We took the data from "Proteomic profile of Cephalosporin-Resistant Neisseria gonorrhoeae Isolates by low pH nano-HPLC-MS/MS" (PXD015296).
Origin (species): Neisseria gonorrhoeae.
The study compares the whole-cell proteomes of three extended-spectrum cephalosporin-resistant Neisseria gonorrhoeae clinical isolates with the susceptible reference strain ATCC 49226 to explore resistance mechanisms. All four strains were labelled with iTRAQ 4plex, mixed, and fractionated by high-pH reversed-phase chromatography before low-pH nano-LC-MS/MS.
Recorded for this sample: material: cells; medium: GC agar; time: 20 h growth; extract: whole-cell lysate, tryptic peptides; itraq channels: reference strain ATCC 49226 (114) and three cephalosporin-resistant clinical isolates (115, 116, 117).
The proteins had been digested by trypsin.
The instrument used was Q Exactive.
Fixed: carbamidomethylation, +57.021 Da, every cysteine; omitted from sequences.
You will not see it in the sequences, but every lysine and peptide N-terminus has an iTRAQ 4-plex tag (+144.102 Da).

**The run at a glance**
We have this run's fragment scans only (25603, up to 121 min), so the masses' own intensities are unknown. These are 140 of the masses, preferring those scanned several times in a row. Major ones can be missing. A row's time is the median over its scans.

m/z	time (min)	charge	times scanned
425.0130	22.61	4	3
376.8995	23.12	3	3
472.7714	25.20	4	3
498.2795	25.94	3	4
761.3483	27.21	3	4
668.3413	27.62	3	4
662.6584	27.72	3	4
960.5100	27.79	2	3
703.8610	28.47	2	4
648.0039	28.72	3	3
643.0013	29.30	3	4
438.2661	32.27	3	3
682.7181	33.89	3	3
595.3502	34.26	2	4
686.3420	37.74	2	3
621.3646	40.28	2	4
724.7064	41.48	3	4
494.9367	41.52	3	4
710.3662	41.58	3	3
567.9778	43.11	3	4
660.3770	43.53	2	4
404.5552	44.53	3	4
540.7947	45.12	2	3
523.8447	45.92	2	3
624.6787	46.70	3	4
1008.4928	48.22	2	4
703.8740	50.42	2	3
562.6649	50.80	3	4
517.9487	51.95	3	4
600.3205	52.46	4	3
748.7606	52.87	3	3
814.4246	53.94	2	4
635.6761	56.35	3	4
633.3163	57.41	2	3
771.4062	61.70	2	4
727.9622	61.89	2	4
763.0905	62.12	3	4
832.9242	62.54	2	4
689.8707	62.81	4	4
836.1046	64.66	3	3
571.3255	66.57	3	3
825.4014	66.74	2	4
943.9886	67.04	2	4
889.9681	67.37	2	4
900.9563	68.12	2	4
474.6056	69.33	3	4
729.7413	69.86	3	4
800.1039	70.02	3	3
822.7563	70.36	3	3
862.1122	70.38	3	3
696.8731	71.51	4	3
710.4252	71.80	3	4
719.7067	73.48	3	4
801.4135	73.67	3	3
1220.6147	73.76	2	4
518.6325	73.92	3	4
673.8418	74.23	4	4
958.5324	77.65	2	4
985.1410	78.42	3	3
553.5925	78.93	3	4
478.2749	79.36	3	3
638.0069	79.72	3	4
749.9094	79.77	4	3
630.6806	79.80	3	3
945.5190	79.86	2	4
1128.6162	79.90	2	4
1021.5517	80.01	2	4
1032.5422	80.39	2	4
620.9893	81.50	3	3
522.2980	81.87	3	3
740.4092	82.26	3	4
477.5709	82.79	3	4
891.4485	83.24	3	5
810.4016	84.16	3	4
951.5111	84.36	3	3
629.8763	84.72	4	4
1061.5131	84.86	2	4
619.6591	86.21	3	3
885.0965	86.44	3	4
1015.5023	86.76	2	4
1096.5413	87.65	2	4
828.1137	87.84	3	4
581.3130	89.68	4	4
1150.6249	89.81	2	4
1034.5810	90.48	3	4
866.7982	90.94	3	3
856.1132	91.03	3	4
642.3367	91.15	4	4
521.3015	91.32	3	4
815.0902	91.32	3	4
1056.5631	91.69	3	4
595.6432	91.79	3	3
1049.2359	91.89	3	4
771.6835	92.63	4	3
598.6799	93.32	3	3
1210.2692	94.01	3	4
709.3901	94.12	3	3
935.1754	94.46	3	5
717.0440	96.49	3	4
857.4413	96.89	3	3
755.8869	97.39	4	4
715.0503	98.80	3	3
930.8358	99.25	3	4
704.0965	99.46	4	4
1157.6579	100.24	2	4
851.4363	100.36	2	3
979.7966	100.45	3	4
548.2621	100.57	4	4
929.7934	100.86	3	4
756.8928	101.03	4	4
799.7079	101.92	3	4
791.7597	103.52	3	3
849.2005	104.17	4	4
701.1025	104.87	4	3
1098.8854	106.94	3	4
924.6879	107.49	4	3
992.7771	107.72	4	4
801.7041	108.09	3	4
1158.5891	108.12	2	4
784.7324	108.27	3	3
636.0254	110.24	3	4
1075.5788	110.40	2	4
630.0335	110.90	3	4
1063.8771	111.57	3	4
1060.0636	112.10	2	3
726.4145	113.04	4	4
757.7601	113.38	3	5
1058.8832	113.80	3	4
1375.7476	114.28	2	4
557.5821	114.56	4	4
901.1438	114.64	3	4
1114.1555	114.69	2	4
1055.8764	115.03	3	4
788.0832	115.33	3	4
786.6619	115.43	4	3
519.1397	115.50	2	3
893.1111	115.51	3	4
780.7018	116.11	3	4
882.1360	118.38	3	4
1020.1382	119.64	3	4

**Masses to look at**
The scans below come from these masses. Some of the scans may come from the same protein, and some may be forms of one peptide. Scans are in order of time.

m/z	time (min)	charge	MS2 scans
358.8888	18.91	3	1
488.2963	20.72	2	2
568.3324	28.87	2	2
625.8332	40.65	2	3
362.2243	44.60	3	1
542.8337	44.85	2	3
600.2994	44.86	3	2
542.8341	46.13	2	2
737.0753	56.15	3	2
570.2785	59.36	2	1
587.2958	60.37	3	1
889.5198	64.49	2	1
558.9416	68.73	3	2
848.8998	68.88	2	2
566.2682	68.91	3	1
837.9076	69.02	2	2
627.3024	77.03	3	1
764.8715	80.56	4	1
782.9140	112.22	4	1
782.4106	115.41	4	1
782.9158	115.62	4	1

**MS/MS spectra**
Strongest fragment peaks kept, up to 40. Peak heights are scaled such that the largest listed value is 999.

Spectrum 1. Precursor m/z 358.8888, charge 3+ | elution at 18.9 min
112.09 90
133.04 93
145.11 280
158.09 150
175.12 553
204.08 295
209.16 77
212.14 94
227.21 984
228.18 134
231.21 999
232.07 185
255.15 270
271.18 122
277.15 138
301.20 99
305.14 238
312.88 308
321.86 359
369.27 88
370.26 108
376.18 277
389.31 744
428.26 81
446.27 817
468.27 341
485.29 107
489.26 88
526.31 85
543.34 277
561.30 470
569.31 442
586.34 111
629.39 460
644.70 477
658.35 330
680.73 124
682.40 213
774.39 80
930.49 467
Peptide call: KPN(+0.98)SALR - 98%
Source protein: Small ribosomal subunit protein uS12 (rpsL, Q5F5S1)
Assignments:
112.09: imm R-NH3
145.11: cleaved tag
158.09: y1-NH3
175.12: y1
209.16: b1²⁺
271.18: y2-NH3
389.31: a1
428.26: y4-H2O
446.27: y4
561.30: y5
629.39: b3
658.35: y6

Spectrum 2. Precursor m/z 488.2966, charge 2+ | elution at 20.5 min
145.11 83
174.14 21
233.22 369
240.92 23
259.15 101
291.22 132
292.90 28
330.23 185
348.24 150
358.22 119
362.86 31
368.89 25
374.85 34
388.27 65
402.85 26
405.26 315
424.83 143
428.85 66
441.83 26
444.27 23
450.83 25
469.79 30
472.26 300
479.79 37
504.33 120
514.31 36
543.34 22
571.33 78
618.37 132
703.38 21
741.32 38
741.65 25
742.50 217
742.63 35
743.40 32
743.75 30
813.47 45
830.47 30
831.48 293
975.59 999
Peptide call: GGVNVGGK - 99%
Source protein: IgA-specific serine endopeptidase autotransporter (iga, P09790)
Assignments:
145.11: cleaved tag
174.14: a1
259.15: b2
291.22: y1
330.23: a3
348.24: y2
358.22: b3
405.26: y3
444.27: a4
472.26: b4
479.79: precursor-NH3²⁺
504.33: y4
543.34: a5
571.33: b5
618.37: y5
975.59: precursor

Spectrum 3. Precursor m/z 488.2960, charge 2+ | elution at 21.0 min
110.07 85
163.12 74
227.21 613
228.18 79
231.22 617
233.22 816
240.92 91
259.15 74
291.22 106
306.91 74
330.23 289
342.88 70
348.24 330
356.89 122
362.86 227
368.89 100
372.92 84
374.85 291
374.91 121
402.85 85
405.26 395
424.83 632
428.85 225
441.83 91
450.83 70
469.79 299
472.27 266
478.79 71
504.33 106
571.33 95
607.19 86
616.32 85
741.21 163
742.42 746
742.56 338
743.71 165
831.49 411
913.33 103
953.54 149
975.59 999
Same precursor as scan 2. Shared peaks include that scan's b2, b4, b5, y1, y2, y3 and y4.
Peptide call: GGVNVGGK - 99%
Source protein: IgA-specific serine endopeptidase autotransporter (iga, P09790)
Assignments:
259.15: b2
291.22: y1
330.23: a3
348.24: y2
405.26: y3
472.27: b4
504.33: y4
571.33: b5
975.59: precursor

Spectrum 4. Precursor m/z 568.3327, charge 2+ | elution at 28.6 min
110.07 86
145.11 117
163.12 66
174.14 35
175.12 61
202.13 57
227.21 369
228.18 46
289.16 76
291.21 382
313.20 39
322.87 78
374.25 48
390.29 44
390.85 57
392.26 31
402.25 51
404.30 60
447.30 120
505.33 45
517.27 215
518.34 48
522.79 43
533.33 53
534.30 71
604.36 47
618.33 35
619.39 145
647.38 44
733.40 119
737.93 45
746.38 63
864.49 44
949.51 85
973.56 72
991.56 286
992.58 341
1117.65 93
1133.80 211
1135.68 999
Peptide call: GSLDTAGVK - 99%
Source protein: Small ribosomal subunit protein uS12 (rpsL, Q5F5S1)
Assignments:
145.11: cleaved tag
174.14: a1
202.13: b1
289.16: b2
291.21: y1
374.25: a3
390.29: y2
402.25: b3
447.30: y3
517.27: b4
518.34: y4
618.33: b5
619.39: y5
746.38: b7

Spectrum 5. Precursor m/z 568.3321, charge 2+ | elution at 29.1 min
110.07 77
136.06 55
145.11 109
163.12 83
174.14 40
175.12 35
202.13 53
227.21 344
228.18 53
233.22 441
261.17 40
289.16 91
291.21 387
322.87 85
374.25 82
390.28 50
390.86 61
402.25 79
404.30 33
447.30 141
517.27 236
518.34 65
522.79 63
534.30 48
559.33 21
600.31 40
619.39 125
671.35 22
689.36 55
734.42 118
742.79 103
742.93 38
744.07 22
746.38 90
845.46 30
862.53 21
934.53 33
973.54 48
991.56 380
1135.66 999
Same precursor as scan 4. Recurring here: scan 4's b3, b4, b7, y1, y2, y3, y4 and y5.
Peptide call: GSLDTAGVK - 99%
Source protein: Small ribosomal subunit protein uS12 (rpsL, Q5F5S1)
Assignments:
145.11: cleaved tag
174.14: a1
202.13: b1
261.17: a2
289.16: b2
291.21: y1
374.25: a3
390.28: y2
402.25: b3
447.30: y3
517.27: b4
518.34: y4
559.33: precursor-H2O²⁺
600.31: b5-H2O
619.39: y5
671.35: b6-H2O
689.36: b6
734.42: y6
746.38: b7
845.46: b8
934.53: y8
1135.66: precursor

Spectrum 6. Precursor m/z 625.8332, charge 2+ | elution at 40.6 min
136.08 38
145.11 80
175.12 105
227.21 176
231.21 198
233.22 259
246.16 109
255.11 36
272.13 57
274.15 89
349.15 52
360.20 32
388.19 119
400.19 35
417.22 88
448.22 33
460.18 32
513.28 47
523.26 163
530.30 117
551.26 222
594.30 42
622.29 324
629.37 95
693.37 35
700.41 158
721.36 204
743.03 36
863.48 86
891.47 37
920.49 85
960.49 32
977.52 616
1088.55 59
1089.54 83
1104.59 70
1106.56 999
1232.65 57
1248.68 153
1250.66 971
Peptide call: EGGYAVLGANR - 99%
Source protein: ParA family protein-ATPase (soj, A0AB74ENE2)
Assignments:
136.08: imm Y
145.11: cleaved tag
175.12: y1
246.16: a1
272.13: y2-NH3
274.15: b1
349.15: internal GGYA
360.20: y3
388.19: b3
400.19: y4-NH3
417.22: y4
513.28: y5-NH3
523.26: a4
530.30: y5
551.26: b4
594.30: a5
622.29: b5
629.37: y6
693.37: a6
700.41: y7
721.36: b6
863.48: y8
891.47: b8
920.49: y9
960.49: y10-NH3
977.52: y10
1250.66: precursor

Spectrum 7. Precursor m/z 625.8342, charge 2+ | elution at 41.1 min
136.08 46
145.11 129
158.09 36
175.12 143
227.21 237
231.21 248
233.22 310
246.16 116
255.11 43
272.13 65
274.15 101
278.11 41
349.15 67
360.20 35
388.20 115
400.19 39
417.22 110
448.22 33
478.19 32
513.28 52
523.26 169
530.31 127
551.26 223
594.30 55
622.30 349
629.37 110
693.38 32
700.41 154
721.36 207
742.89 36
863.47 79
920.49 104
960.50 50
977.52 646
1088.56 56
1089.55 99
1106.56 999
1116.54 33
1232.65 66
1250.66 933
Same precursor as scan 6. The peaks in common include scan 6's y3, y4, y5, y6, y7, y8, y9 and y10.
Peptide call: EGGYAVLGANR - 99%
Source protein: ParA family protein-ATPase (soj, A0AB74ENE2)
Assignments:
136.08: imm Y
145.11: cleaved tag
158.09: y1-NH3
175.12: y1
246.16: a1
272.13: y2-NH3
274.15: b1
278.11: internal GGY
349.15: internal GGYA
360.20: y3
388.20: b3
400.19: y4-NH3
417.22: y4
513.28: y5-NH3
523.26: a4
530.31: y5
551.26: b4
594.30: a5
622.30: b5
629.37: y6
700.41: y7
721.36: b6
863.47: y8
920.49: y9
960.50: y10-NH3
977.52: y10
1250.66: precursor

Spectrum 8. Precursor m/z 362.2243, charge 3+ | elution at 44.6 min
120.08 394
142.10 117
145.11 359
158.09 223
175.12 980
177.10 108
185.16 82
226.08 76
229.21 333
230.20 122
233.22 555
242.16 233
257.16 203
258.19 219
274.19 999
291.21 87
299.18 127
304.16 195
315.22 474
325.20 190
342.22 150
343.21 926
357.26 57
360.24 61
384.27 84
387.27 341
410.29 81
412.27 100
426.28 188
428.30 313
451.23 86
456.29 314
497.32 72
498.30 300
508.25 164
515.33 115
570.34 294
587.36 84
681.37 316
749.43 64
Peptide call: PTINQLVR - 99%
Source protein: Small ribosomal subunit protein uS12 (rpsL, Q5F5S1)
Assignments:
145.11: cleaved tag
158.09: y1-NH3
175.12: y1
242.16: b1
257.16: y2-NH3
274.19: y2
315.22: a2
325.20: b2-H2O
343.21: b2
387.27: y3
428.30: a3
456.29: b3
497.32: y4-H2O
498.30: y4-NH3
515.33: y4
570.34: b4
681.37: b5-NH3

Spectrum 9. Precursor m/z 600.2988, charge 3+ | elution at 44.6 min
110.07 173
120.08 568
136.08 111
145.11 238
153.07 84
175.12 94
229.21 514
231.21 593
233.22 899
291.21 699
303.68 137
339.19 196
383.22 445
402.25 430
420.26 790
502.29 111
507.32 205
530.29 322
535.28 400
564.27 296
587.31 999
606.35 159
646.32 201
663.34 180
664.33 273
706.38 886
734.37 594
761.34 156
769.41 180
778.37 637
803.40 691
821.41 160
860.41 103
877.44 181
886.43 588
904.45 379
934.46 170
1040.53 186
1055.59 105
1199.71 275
Peptide call: THFGFSTVNEDEK - 99%
Source protein: Ubiquinone/menaquinone biosynthesis C-methyltransferase UbiE (ubiE, Q5F9R9)
Assignments:
120.08: imm F
145.11: cleaved tag
291.21: y1
383.22: b2
402.25: y2-H2O
420.26: y2
502.29: a3
530.29: b3
535.28: y3
587.31: b4
646.32: y4-H2O
664.33: y4
706.38: a5
734.37: b5
761.34: y5-NH3
778.37: y5
803.40: b6-H2O
821.41: b6
860.41: y6-NH3
877.44: y6
904.45: b7-H2O

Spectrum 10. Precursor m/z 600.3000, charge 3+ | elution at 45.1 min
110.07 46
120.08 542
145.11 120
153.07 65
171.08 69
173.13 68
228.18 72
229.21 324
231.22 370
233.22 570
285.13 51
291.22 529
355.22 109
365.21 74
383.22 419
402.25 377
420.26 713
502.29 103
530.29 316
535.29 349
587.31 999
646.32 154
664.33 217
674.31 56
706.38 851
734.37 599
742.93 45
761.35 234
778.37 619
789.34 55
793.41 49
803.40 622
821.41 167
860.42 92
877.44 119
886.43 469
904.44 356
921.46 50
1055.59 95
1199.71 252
The same precursor as scan 9. Shared peaks include that scan's b5, b6, y1, y2, y3, y4, y5 and y6.
Peptide call: THFGFSTVNEDEK - 99%
Source protein: Ubiquinone/menaquinone biosynthesis C-methyltransferase UbiE (ubiE, Q5F9R9)
Assignments:
110.07: imm H
120.08: imm F
145.11: cleaved tag
285.13: internal HF
291.22: y1
355.22: a2
365.21: b2-H2O
383.22: b2
402.25: y2-H2O
420.26: y2
502.29: a3
530.29: b3
535.29: y3
587.31: b4
646.32: y4-H2O
664.33: y4
706.38: a5
734.37: b5
761.35: y5-NH3
778.37: y5
793.41: a6
803.40: b6-H2O
821.41: b6
877.44: y6
904.44: b7-H2O

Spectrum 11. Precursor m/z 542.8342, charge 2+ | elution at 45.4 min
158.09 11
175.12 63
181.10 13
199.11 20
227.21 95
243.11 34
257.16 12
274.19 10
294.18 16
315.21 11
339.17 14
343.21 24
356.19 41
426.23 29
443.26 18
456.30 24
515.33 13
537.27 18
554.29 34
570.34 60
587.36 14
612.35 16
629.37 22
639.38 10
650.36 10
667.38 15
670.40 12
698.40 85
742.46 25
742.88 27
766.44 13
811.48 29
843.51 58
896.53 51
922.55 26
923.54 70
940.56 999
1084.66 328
Same neutral mass as scan 8, at another charge. The peaks in common include scan 8's b2, b3, b4, y1, y2 and y4.
Peptide call: PTINQLVR - 99%
Source protein: Small ribosomal subunit protein uS12 (rpsL, Q5F5S1)
Assignments:
158.09: y1-NH3
175.12: y1
257.16: y2-NH3
274.19: y2
315.21: a2
343.21: b2
456.30: b3
515.33: y4
570.34: b4
612.35: y5-NH3
629.37: y5
670.40: a5
698.40: b5
742.46: y6
811.48: b6
843.51: y7
1084.66: precursor

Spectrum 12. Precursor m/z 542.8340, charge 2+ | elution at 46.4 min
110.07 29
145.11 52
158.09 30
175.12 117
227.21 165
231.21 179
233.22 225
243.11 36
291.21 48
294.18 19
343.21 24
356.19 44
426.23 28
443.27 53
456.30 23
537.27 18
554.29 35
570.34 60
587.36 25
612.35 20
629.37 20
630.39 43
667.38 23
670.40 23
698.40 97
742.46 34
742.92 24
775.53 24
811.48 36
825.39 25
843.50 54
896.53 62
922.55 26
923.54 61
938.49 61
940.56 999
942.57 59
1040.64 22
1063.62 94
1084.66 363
Same precursor as scan 11. Shared peaks include scan 11's b3, b4, b5, b6, y1, y5, y6 and y7.
Peptide call: PTINQLVR - 99%
Source protein: Small ribosomal subunit protein uS12 (rpsL, Q5F5S1)
Assignments:
158.09: y1-NH3
175.12: y1
343.21: b2
456.30: b3
570.34: b4
612.35: y5-NH3
629.37: y5
670.40: a5
698.40: b5
742.46: y6
811.48: b6
843.50: y7
1084.66: precursor

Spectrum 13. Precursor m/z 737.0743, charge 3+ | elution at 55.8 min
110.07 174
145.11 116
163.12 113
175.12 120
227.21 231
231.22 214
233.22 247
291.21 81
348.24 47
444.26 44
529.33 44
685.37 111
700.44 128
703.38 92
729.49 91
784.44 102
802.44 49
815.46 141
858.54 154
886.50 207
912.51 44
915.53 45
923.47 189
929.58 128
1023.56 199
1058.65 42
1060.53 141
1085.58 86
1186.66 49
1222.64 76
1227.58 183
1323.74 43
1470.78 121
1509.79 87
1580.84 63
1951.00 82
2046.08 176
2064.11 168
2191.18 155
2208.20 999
Peptide call: KALQEAQEHADAVIIER - 99%
Source protein: DNA repair protein RecN (recN, A0AB74E865)
Assignments:
110.07: imm H
145.11: cleaved tag
175.12: y1
529.33: b7²⁺
700.44: y6
729.49: b4
815.46: y7
858.54: b5
886.50: y8
929.58: b6
1023.56: y9
1186.66: b8
1323.74: b9
1509.79: b11
1580.84: b12

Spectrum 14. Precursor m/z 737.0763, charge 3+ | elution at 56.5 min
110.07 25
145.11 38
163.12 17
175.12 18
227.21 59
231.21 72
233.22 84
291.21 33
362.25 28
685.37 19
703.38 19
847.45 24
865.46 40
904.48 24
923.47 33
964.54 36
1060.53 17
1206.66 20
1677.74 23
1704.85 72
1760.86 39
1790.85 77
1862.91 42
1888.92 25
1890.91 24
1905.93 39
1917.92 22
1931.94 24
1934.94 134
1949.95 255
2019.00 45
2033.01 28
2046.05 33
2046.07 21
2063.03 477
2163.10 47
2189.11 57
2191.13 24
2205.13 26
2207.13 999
Peptide call: KALQEAQEHADAVIIER - 60%
Source protein: DNA repair protein RecN (recN, A0AB74E865), if the peptide is right
Assignments:
110.07: imm H
145.11: cleaved tag
175.12: y1
1704.85: y15-NH3

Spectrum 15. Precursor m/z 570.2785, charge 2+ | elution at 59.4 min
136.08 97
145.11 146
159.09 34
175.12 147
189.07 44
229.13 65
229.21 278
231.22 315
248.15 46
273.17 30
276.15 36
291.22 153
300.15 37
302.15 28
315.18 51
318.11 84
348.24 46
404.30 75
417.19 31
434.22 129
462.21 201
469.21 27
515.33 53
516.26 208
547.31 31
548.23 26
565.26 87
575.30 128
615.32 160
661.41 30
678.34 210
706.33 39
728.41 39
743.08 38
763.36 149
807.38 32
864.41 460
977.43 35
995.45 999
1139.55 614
Peptide call: MGELMGMAR - 99%
Source protein: DNA repair protein RecN (recN, A0AB74E865)
Assignments:
145.11: cleaved tag
175.12: y1
229.13: y2-NH3
248.15: a1
276.15: b1
300.15: internal GEL
302.15: internal LMG
417.19: y4-NH3
434.22: y4
462.21: b3
547.31: a4
548.23: y5-NH3
565.26: y5
575.30: b4
678.34: y6
706.33: b5
763.36: b6
807.38: y7
864.41: y8
1139.55: precursor

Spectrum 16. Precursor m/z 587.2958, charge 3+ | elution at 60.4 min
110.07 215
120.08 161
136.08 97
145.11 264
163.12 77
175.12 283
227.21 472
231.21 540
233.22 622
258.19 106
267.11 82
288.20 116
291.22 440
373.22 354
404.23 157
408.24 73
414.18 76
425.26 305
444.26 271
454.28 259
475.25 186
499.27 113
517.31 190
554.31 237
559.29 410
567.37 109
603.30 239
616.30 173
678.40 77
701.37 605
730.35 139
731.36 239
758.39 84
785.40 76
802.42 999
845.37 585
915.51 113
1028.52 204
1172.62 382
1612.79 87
Peptide call: LDAN(+0.98)GNDLTFEHIR - 99%
Source protein: IgA-specific serine endopeptidase autotransporter (iga, P09790)
Assignments:
110.07: imm H
120.08: imm F
145.11: cleaved tag
175.12: y1
258.19: b1
267.11: internal EH
288.20: y2
373.22: b2
408.24: y3-NH3
414.18: internal FEH
425.26: y3
444.26: b3
554.31: y4
559.29: b4
701.37: y5
730.35: b6
785.40: y6-NH3
802.42: y6
845.37: b7
915.51: y7

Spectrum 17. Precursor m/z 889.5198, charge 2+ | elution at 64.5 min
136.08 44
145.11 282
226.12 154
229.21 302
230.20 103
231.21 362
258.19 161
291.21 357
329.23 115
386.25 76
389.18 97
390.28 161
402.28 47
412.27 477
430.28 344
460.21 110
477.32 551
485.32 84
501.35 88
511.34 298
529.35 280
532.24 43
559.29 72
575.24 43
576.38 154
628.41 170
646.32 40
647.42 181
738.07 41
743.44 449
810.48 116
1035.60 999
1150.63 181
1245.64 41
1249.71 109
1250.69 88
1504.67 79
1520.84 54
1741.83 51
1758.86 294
Peptide call: IATVVDPQYAVSVK - 99%
Source protein: IgA-specific serine endopeptidase autotransporter (iga, P09790)
Assignments:
136.08: imm Y
145.11: cleaved tag
226.12: internal PQ
230.20: a1
258.19: b1
291.21: y1
329.23: b2
389.18: internal PQY
390.28: y2
402.28: a3
412.27: b3-H2O
430.28: b3
477.32: y3
501.35: a4
511.34: b4-H2O
529.35: b4
559.29: internal PQYAV
576.38: y4
628.41: b5
646.32: internal PQYAVS
647.42: y5
743.44: b6
810.48: y6
1035.60: y8
1150.63: y9
1520.84: y13

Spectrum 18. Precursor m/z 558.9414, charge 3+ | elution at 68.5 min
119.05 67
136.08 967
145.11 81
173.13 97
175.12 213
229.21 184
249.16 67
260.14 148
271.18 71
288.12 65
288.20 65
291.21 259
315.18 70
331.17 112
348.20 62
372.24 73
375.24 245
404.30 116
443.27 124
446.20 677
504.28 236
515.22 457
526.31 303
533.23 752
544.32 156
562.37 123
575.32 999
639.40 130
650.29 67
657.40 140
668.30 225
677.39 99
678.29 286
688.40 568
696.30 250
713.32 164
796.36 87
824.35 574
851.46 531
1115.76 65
Peptide call: DADSYQYLAESIR - 99%
Source protein: Ubiquinone/menaquinone biosynthesis C-methyltransferase UbiE (ubiE, Q5F9R9)
Assignments:
136.08: imm Y
145.11: cleaved tag
175.12: y1
260.14: b1
271.18: y2-NH3
288.12: internal AES
288.20: y2
331.17: b2
375.24: y3
446.20: b3
504.28: y4
515.22: b4-H2O
533.23: b4
575.32: y5
668.30: a5
678.29: b5-H2O
688.40: y6
696.30: b5
796.36: a6
824.35: b6
851.46: y7

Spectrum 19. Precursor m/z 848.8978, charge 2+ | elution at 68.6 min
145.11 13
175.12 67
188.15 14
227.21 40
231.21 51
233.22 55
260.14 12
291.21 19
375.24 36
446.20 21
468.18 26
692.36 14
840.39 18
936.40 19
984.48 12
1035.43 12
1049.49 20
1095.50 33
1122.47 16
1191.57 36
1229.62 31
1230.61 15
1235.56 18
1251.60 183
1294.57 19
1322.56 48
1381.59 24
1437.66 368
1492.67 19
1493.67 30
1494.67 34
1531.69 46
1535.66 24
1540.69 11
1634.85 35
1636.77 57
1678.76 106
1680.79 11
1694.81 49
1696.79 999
Peptide call: DADSYQYLAESIR and a sodium ion in place of a proton (+21.982 Da), position not fixed by the fragments - 35%
Source protein: Ubiquinone/menaquinone biosynthesis C-methyltransferase UbiE (ubiE, Q5F9R9), if the peptide is right
Assignments:
145.11: cleaved tag
175.12: y1
260.14: b1
375.24: y3
468.18: b3
840.39: precursor-NH3²⁺
1229.62: y10
1294.57: a10
1322.56: b10
1437.66: y12
1696.79: precursor

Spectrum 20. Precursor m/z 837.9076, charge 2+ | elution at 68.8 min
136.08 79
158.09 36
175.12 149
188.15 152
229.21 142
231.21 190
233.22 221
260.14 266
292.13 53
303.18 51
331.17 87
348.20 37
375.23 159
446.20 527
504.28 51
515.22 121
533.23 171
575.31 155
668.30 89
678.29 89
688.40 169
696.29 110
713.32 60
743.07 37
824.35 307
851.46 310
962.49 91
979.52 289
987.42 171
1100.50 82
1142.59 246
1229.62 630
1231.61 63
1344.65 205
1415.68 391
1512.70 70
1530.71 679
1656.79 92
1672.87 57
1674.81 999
The same neutral mass as scan 18, in a different charge state and at about the same time. Shared peaks include scan 18's b5, b6, y1, y3, y4, y5, y6 and y7.
Peptide call: DADSYQYLAESIR - 99%
Source protein: Ubiquinone/menaquinone biosynthesis C-methyltransferase UbiE (ubiE, Q5F9R9)
Assignments:
136.08: imm Y
158.09: y1-NH3
175.12: y1
260.14: b1
292.13: internal YQ
303.18: a2
331.17: b2
375.23: y3
446.20: b3
504.28: y4
515.22: b4-H2O
533.23: b4
575.31: y5
668.30: a5
678.29: b5-H2O
688.40: y6
696.29: b5
824.35: b6
851.46: y7
962.49: y8-NH3
979.52: y8
987.42: b7
1100.50: b8
1142.59: y9
1229.62: y10
1344.65: y11
1415.68: y12
1674.81: precursor

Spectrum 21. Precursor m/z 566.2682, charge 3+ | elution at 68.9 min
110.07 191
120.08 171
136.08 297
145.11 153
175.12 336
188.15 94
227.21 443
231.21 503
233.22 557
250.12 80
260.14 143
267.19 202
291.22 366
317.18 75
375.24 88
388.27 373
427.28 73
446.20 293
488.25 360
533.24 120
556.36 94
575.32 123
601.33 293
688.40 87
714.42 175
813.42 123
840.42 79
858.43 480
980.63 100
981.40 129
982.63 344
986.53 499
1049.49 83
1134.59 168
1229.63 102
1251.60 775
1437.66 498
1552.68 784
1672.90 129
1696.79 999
Peptide call: no confident match

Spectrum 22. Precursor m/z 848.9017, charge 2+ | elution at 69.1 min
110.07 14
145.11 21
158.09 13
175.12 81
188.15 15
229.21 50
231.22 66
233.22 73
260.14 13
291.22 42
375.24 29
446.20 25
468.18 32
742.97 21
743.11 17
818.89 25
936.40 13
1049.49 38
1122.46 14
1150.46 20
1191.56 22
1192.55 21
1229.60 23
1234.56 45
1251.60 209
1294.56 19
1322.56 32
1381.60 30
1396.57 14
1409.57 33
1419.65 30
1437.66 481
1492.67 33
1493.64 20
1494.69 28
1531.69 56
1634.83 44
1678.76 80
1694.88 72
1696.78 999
Peptide call: DADSYQYLAESIR + a sodium ion in place of a proton (+21.982 Da) (site open) - 40%
Source protein: Ubiquinone/menaquinone biosynthesis C-methyltransferase UbiE (ubiE, Q5F9R9), if the peptide is right
Assignments:
145.11: cleaved tag
158.09: y1-NH3
175.12: y1
260.14: b1
375.24: y3
446.20: b3
1234.56: y10-NH3
1251.60: y10
1294.56: a10
1322.56: b10
1419.65: y12-H2O
1437.66: y12
1696.78: precursor

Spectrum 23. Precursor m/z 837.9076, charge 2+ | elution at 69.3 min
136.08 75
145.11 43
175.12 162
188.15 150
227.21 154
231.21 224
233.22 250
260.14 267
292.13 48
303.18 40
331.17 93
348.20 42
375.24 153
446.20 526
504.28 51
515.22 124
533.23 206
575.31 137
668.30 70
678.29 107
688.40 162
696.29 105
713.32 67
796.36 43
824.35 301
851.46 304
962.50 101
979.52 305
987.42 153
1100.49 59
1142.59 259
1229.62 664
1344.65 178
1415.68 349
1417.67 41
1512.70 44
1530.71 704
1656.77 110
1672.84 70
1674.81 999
The same precursor as scan 20. Recurring here: scan 20's y5, y6, y7, y8, y9, y10, y11 and y12.
Peptide call: DADSYQYLAESIR - 99%
Source protein: Ubiquinone/menaquinone biosynthesis C-methyltransferase UbiE (ubiE, Q5F9R9)
Assignments:
136.08: imm Y
145.11: cleaved tag
175.12: y1
260.14: b1
292.13: internal YQ
303.18: a2
331.17: b2
375.24: y3
446.20: b3
504.28: y4
515.22: b4-H2O
533.23: b4
575.31: y5
668.30: a5
678.29: b5-H2O
688.40: y6
696.29: b5
796.36: a6
824.35: b6
851.46: y7
962.50: y8-NH3
979.52: y8
987.42: b7
1100.49: b8
1142.59: y9
1229.62: y10
1344.65: y11
1415.68: y12
1674.81: precursor

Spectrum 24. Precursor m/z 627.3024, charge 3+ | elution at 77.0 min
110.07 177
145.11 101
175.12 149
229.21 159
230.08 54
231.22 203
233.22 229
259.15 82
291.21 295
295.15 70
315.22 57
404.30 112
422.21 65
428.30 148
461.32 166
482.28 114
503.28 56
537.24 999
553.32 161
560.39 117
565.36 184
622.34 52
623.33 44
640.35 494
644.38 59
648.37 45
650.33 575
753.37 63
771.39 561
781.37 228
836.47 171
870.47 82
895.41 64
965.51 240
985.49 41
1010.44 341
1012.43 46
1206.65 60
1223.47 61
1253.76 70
Peptide call: NYDIMNDVMSAGLHR - 99%
Source protein: Ubiquinone/menaquinone biosynthesis C-methyltransferase UbiE (ubiE, Q5F9R9)
Assignments:
110.07: imm H
145.11: cleaved tag
175.12: y1
230.08: internal ND
259.15: b1
295.15: y2-NH3
422.21: b2
482.28: y4
537.24: b3
553.32: y5
622.34: y6-H2O
623.33: y6-NH3
640.35: y6
650.33: b4
753.37: a5
771.39: y7
781.37: b5
870.47: y8
895.41: b6
985.49: y9
1010.44: b7

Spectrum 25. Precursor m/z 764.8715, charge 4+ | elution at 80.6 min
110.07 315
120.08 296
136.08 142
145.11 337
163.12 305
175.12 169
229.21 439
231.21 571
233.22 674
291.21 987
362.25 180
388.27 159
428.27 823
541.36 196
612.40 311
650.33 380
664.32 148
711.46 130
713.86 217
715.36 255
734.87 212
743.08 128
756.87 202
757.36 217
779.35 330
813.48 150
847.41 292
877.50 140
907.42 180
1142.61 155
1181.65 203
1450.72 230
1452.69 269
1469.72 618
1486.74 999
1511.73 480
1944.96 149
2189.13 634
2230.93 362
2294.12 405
Peptide call: QM(+15.99)MLDAGFDSVDYHN(+0.98)MSAGIVALHK as its M+1 isotope - 55% or QM(+15.99)MLDAGFDSVDYHNMSAGIVALHK as its M+2 isotope - 25% or QMM(+15.99)LDAGFDSVDYHNMSAGIVALHK as its M+2 isotope - 10%
Source protein: Ubiquinone/menaquinone biosynthesis C-methyltransferase UbiE (ubiE, Q5F9R9)
Assignments (first sequence):
110.07: imm H
120.08: imm F
136.08: imm Y
145.11: cleaved tag
291.21: y1
428.27: y2
541.36: y3
612.40: y4
664.32: b4
711.46: y5
715.36: b5-CH4SO
779.35: b5
907.42: b7

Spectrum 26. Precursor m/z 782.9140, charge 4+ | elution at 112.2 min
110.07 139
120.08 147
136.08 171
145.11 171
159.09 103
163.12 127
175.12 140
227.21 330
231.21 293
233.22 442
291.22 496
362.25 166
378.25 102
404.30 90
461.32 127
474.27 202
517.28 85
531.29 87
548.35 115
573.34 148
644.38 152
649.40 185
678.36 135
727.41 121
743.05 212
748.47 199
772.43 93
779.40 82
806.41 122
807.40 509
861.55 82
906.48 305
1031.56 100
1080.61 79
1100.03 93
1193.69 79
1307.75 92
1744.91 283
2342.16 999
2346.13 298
Peptide call: LTN(+0.98)GFEVISYIGGEGHNLQEHSVVLIR as its M+2 isotope - 90%
Source protein: Small ribosomal subunit protein uS12 (rpsL, Q5F5S1)
Assignments:
110.07: imm H
120.08: imm F
136.08: imm Y
145.11: cleaved tag
175.12: y1
474.27: b3
531.29: b4
678.36: b5
807.40: b6
906.48: b7
1080.61: y9
1193.69: y10
1307.75: y11
1744.91: y16

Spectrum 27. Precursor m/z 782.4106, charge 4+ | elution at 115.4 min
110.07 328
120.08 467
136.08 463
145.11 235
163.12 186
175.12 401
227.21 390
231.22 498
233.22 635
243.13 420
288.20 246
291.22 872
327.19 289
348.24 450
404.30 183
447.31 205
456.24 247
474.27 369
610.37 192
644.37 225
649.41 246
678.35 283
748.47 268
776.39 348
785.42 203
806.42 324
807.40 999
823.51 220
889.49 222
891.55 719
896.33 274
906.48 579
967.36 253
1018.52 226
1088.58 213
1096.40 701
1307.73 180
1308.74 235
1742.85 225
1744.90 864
Peptide call: LTN(+0.98)GFEVISYIGGEGHNLQEHSVVLIR - 90%
Source protein: Small ribosomal subunit protein uS12 (rpsL, Q5F5S1)
Assignments:
110.07: imm H
120.08: imm F
136.08: imm Y
145.11: cleaved tag
175.12: y1
288.20: y2
474.27: b3
678.35: b5
807.40: b6
823.51: y7
906.48: b7
1088.58: b9-H2O
1307.73: y11
1308.74: y11 13C
1744.90: y16

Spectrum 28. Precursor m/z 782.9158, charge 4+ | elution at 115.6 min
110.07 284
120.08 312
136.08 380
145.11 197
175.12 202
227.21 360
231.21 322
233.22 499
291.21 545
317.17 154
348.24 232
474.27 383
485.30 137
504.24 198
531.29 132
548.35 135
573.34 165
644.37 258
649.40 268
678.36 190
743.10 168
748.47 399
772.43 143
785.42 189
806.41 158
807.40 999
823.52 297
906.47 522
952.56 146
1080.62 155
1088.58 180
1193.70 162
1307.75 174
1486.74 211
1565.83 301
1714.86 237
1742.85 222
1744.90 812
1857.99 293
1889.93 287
Peptide call: LTN(+0.98)GFEVISYIGGEGHNLQEHSVVLIR as its M+2 isotope - 90%
Source protein: Small ribosomal subunit protein uS12 (rpsL, Q5F5S1)
Assignments:
110.07: imm H
120.08: imm F
136.08: imm Y
145.11: cleaved tag
175.12: y1
474.27: b3
531.29: b4
678.36: b5
807.40: b6
823.52: y7
906.47: b7
952.56: y8
1080.62: y9
1088.58: b9-H2O
1193.70: y10
1307.75: y11
1744.90: y16
1857.99: y17

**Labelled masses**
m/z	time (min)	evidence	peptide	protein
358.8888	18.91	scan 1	KPN(+0.98)SALR	rpsL
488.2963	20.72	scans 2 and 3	GGVNVGGK	iga
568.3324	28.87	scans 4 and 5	GSLDTAGVK	rpsL
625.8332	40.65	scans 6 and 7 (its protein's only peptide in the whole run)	EGGYAVLGANR	soj (rests on one peptide)
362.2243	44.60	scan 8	PTINQLVR	rpsL
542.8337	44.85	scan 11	PTINQLVR	rpsL
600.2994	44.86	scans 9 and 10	THFGFSTVNEDEK	ubiE
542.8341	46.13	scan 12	PTINQLVR	rpsL
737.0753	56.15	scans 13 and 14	KALQEAQEHADAVIIER	recN
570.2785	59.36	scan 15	MGELMGMAR	recN
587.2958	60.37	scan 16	LDAN(+0.98)GNDLTFEHIR	iga
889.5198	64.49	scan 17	IATVVDPQYAVSVK	iga
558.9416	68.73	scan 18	DADSYQYLAESIR	ubiE
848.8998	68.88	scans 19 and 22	DADSYQYLAESIR, carrying a sodium ion in place of a proton (+21.982 Da) at an undetermined site (only a guess)	ubiE, if the peptide is right
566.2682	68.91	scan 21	unlabelled	-
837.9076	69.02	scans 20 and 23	DADSYQYLAESIR	ubiE
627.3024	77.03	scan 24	NYDIMNDVMSAGLHR	ubiE
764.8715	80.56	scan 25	QM(+15.99)MLDAGFDSVDYHN(+0.98)MSAGIVALHK as its M+1 isotope (modification uncertain)	ubiE
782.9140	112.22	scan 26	LTN(+0.98)GFEVISYIGGEGHNLQEHSVVLIR as its M+2 isotope	rpsL
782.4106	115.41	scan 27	LTN(+0.98)GFEVISYIGGEGHNLQEHSVVLIR	rpsL
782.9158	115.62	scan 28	LTN(+0.98)GFEVISYIGGEGHNLQEHSVVLIR as its M+2 isotope	rpsL

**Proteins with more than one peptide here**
- Scans 1, 4, 5, 8, 11, 12, 26, 27 and 28: 4 peptides of Small ribosomal subunit protein uS12 (rpsL, Q5F5S1). These scans cover residues 2-9, 44-50, 57-83 and 100-108 of its 123 residues.
- Scans 2, 3, 16 and 17: 3 peptides of IgA-specific serine endopeptidase autotransporter (iga, P09790). These scans cover residues 87-100, 508-521 and 1474-1481 of its 1532 residues.
- Scans 9, 10, 18, 20, 23, 24 and 25: 4 peptides of Ubiquinone/menaquinone biosynthesis C-methyltransferase UbiE (ubiE, Q5F9R9). These scans cover residues 6-18, 32-46, 195-207 and 217-241 of its 245 residues. Scans 19 and 22 may belong here too.
- Scans 13 and 15: 2 peptides of DNA repair protein RecN (recN, A0AB74E865). These scans cover residues 173-189 and 305-313 of its 557 residues. Scan 14 may belong here too.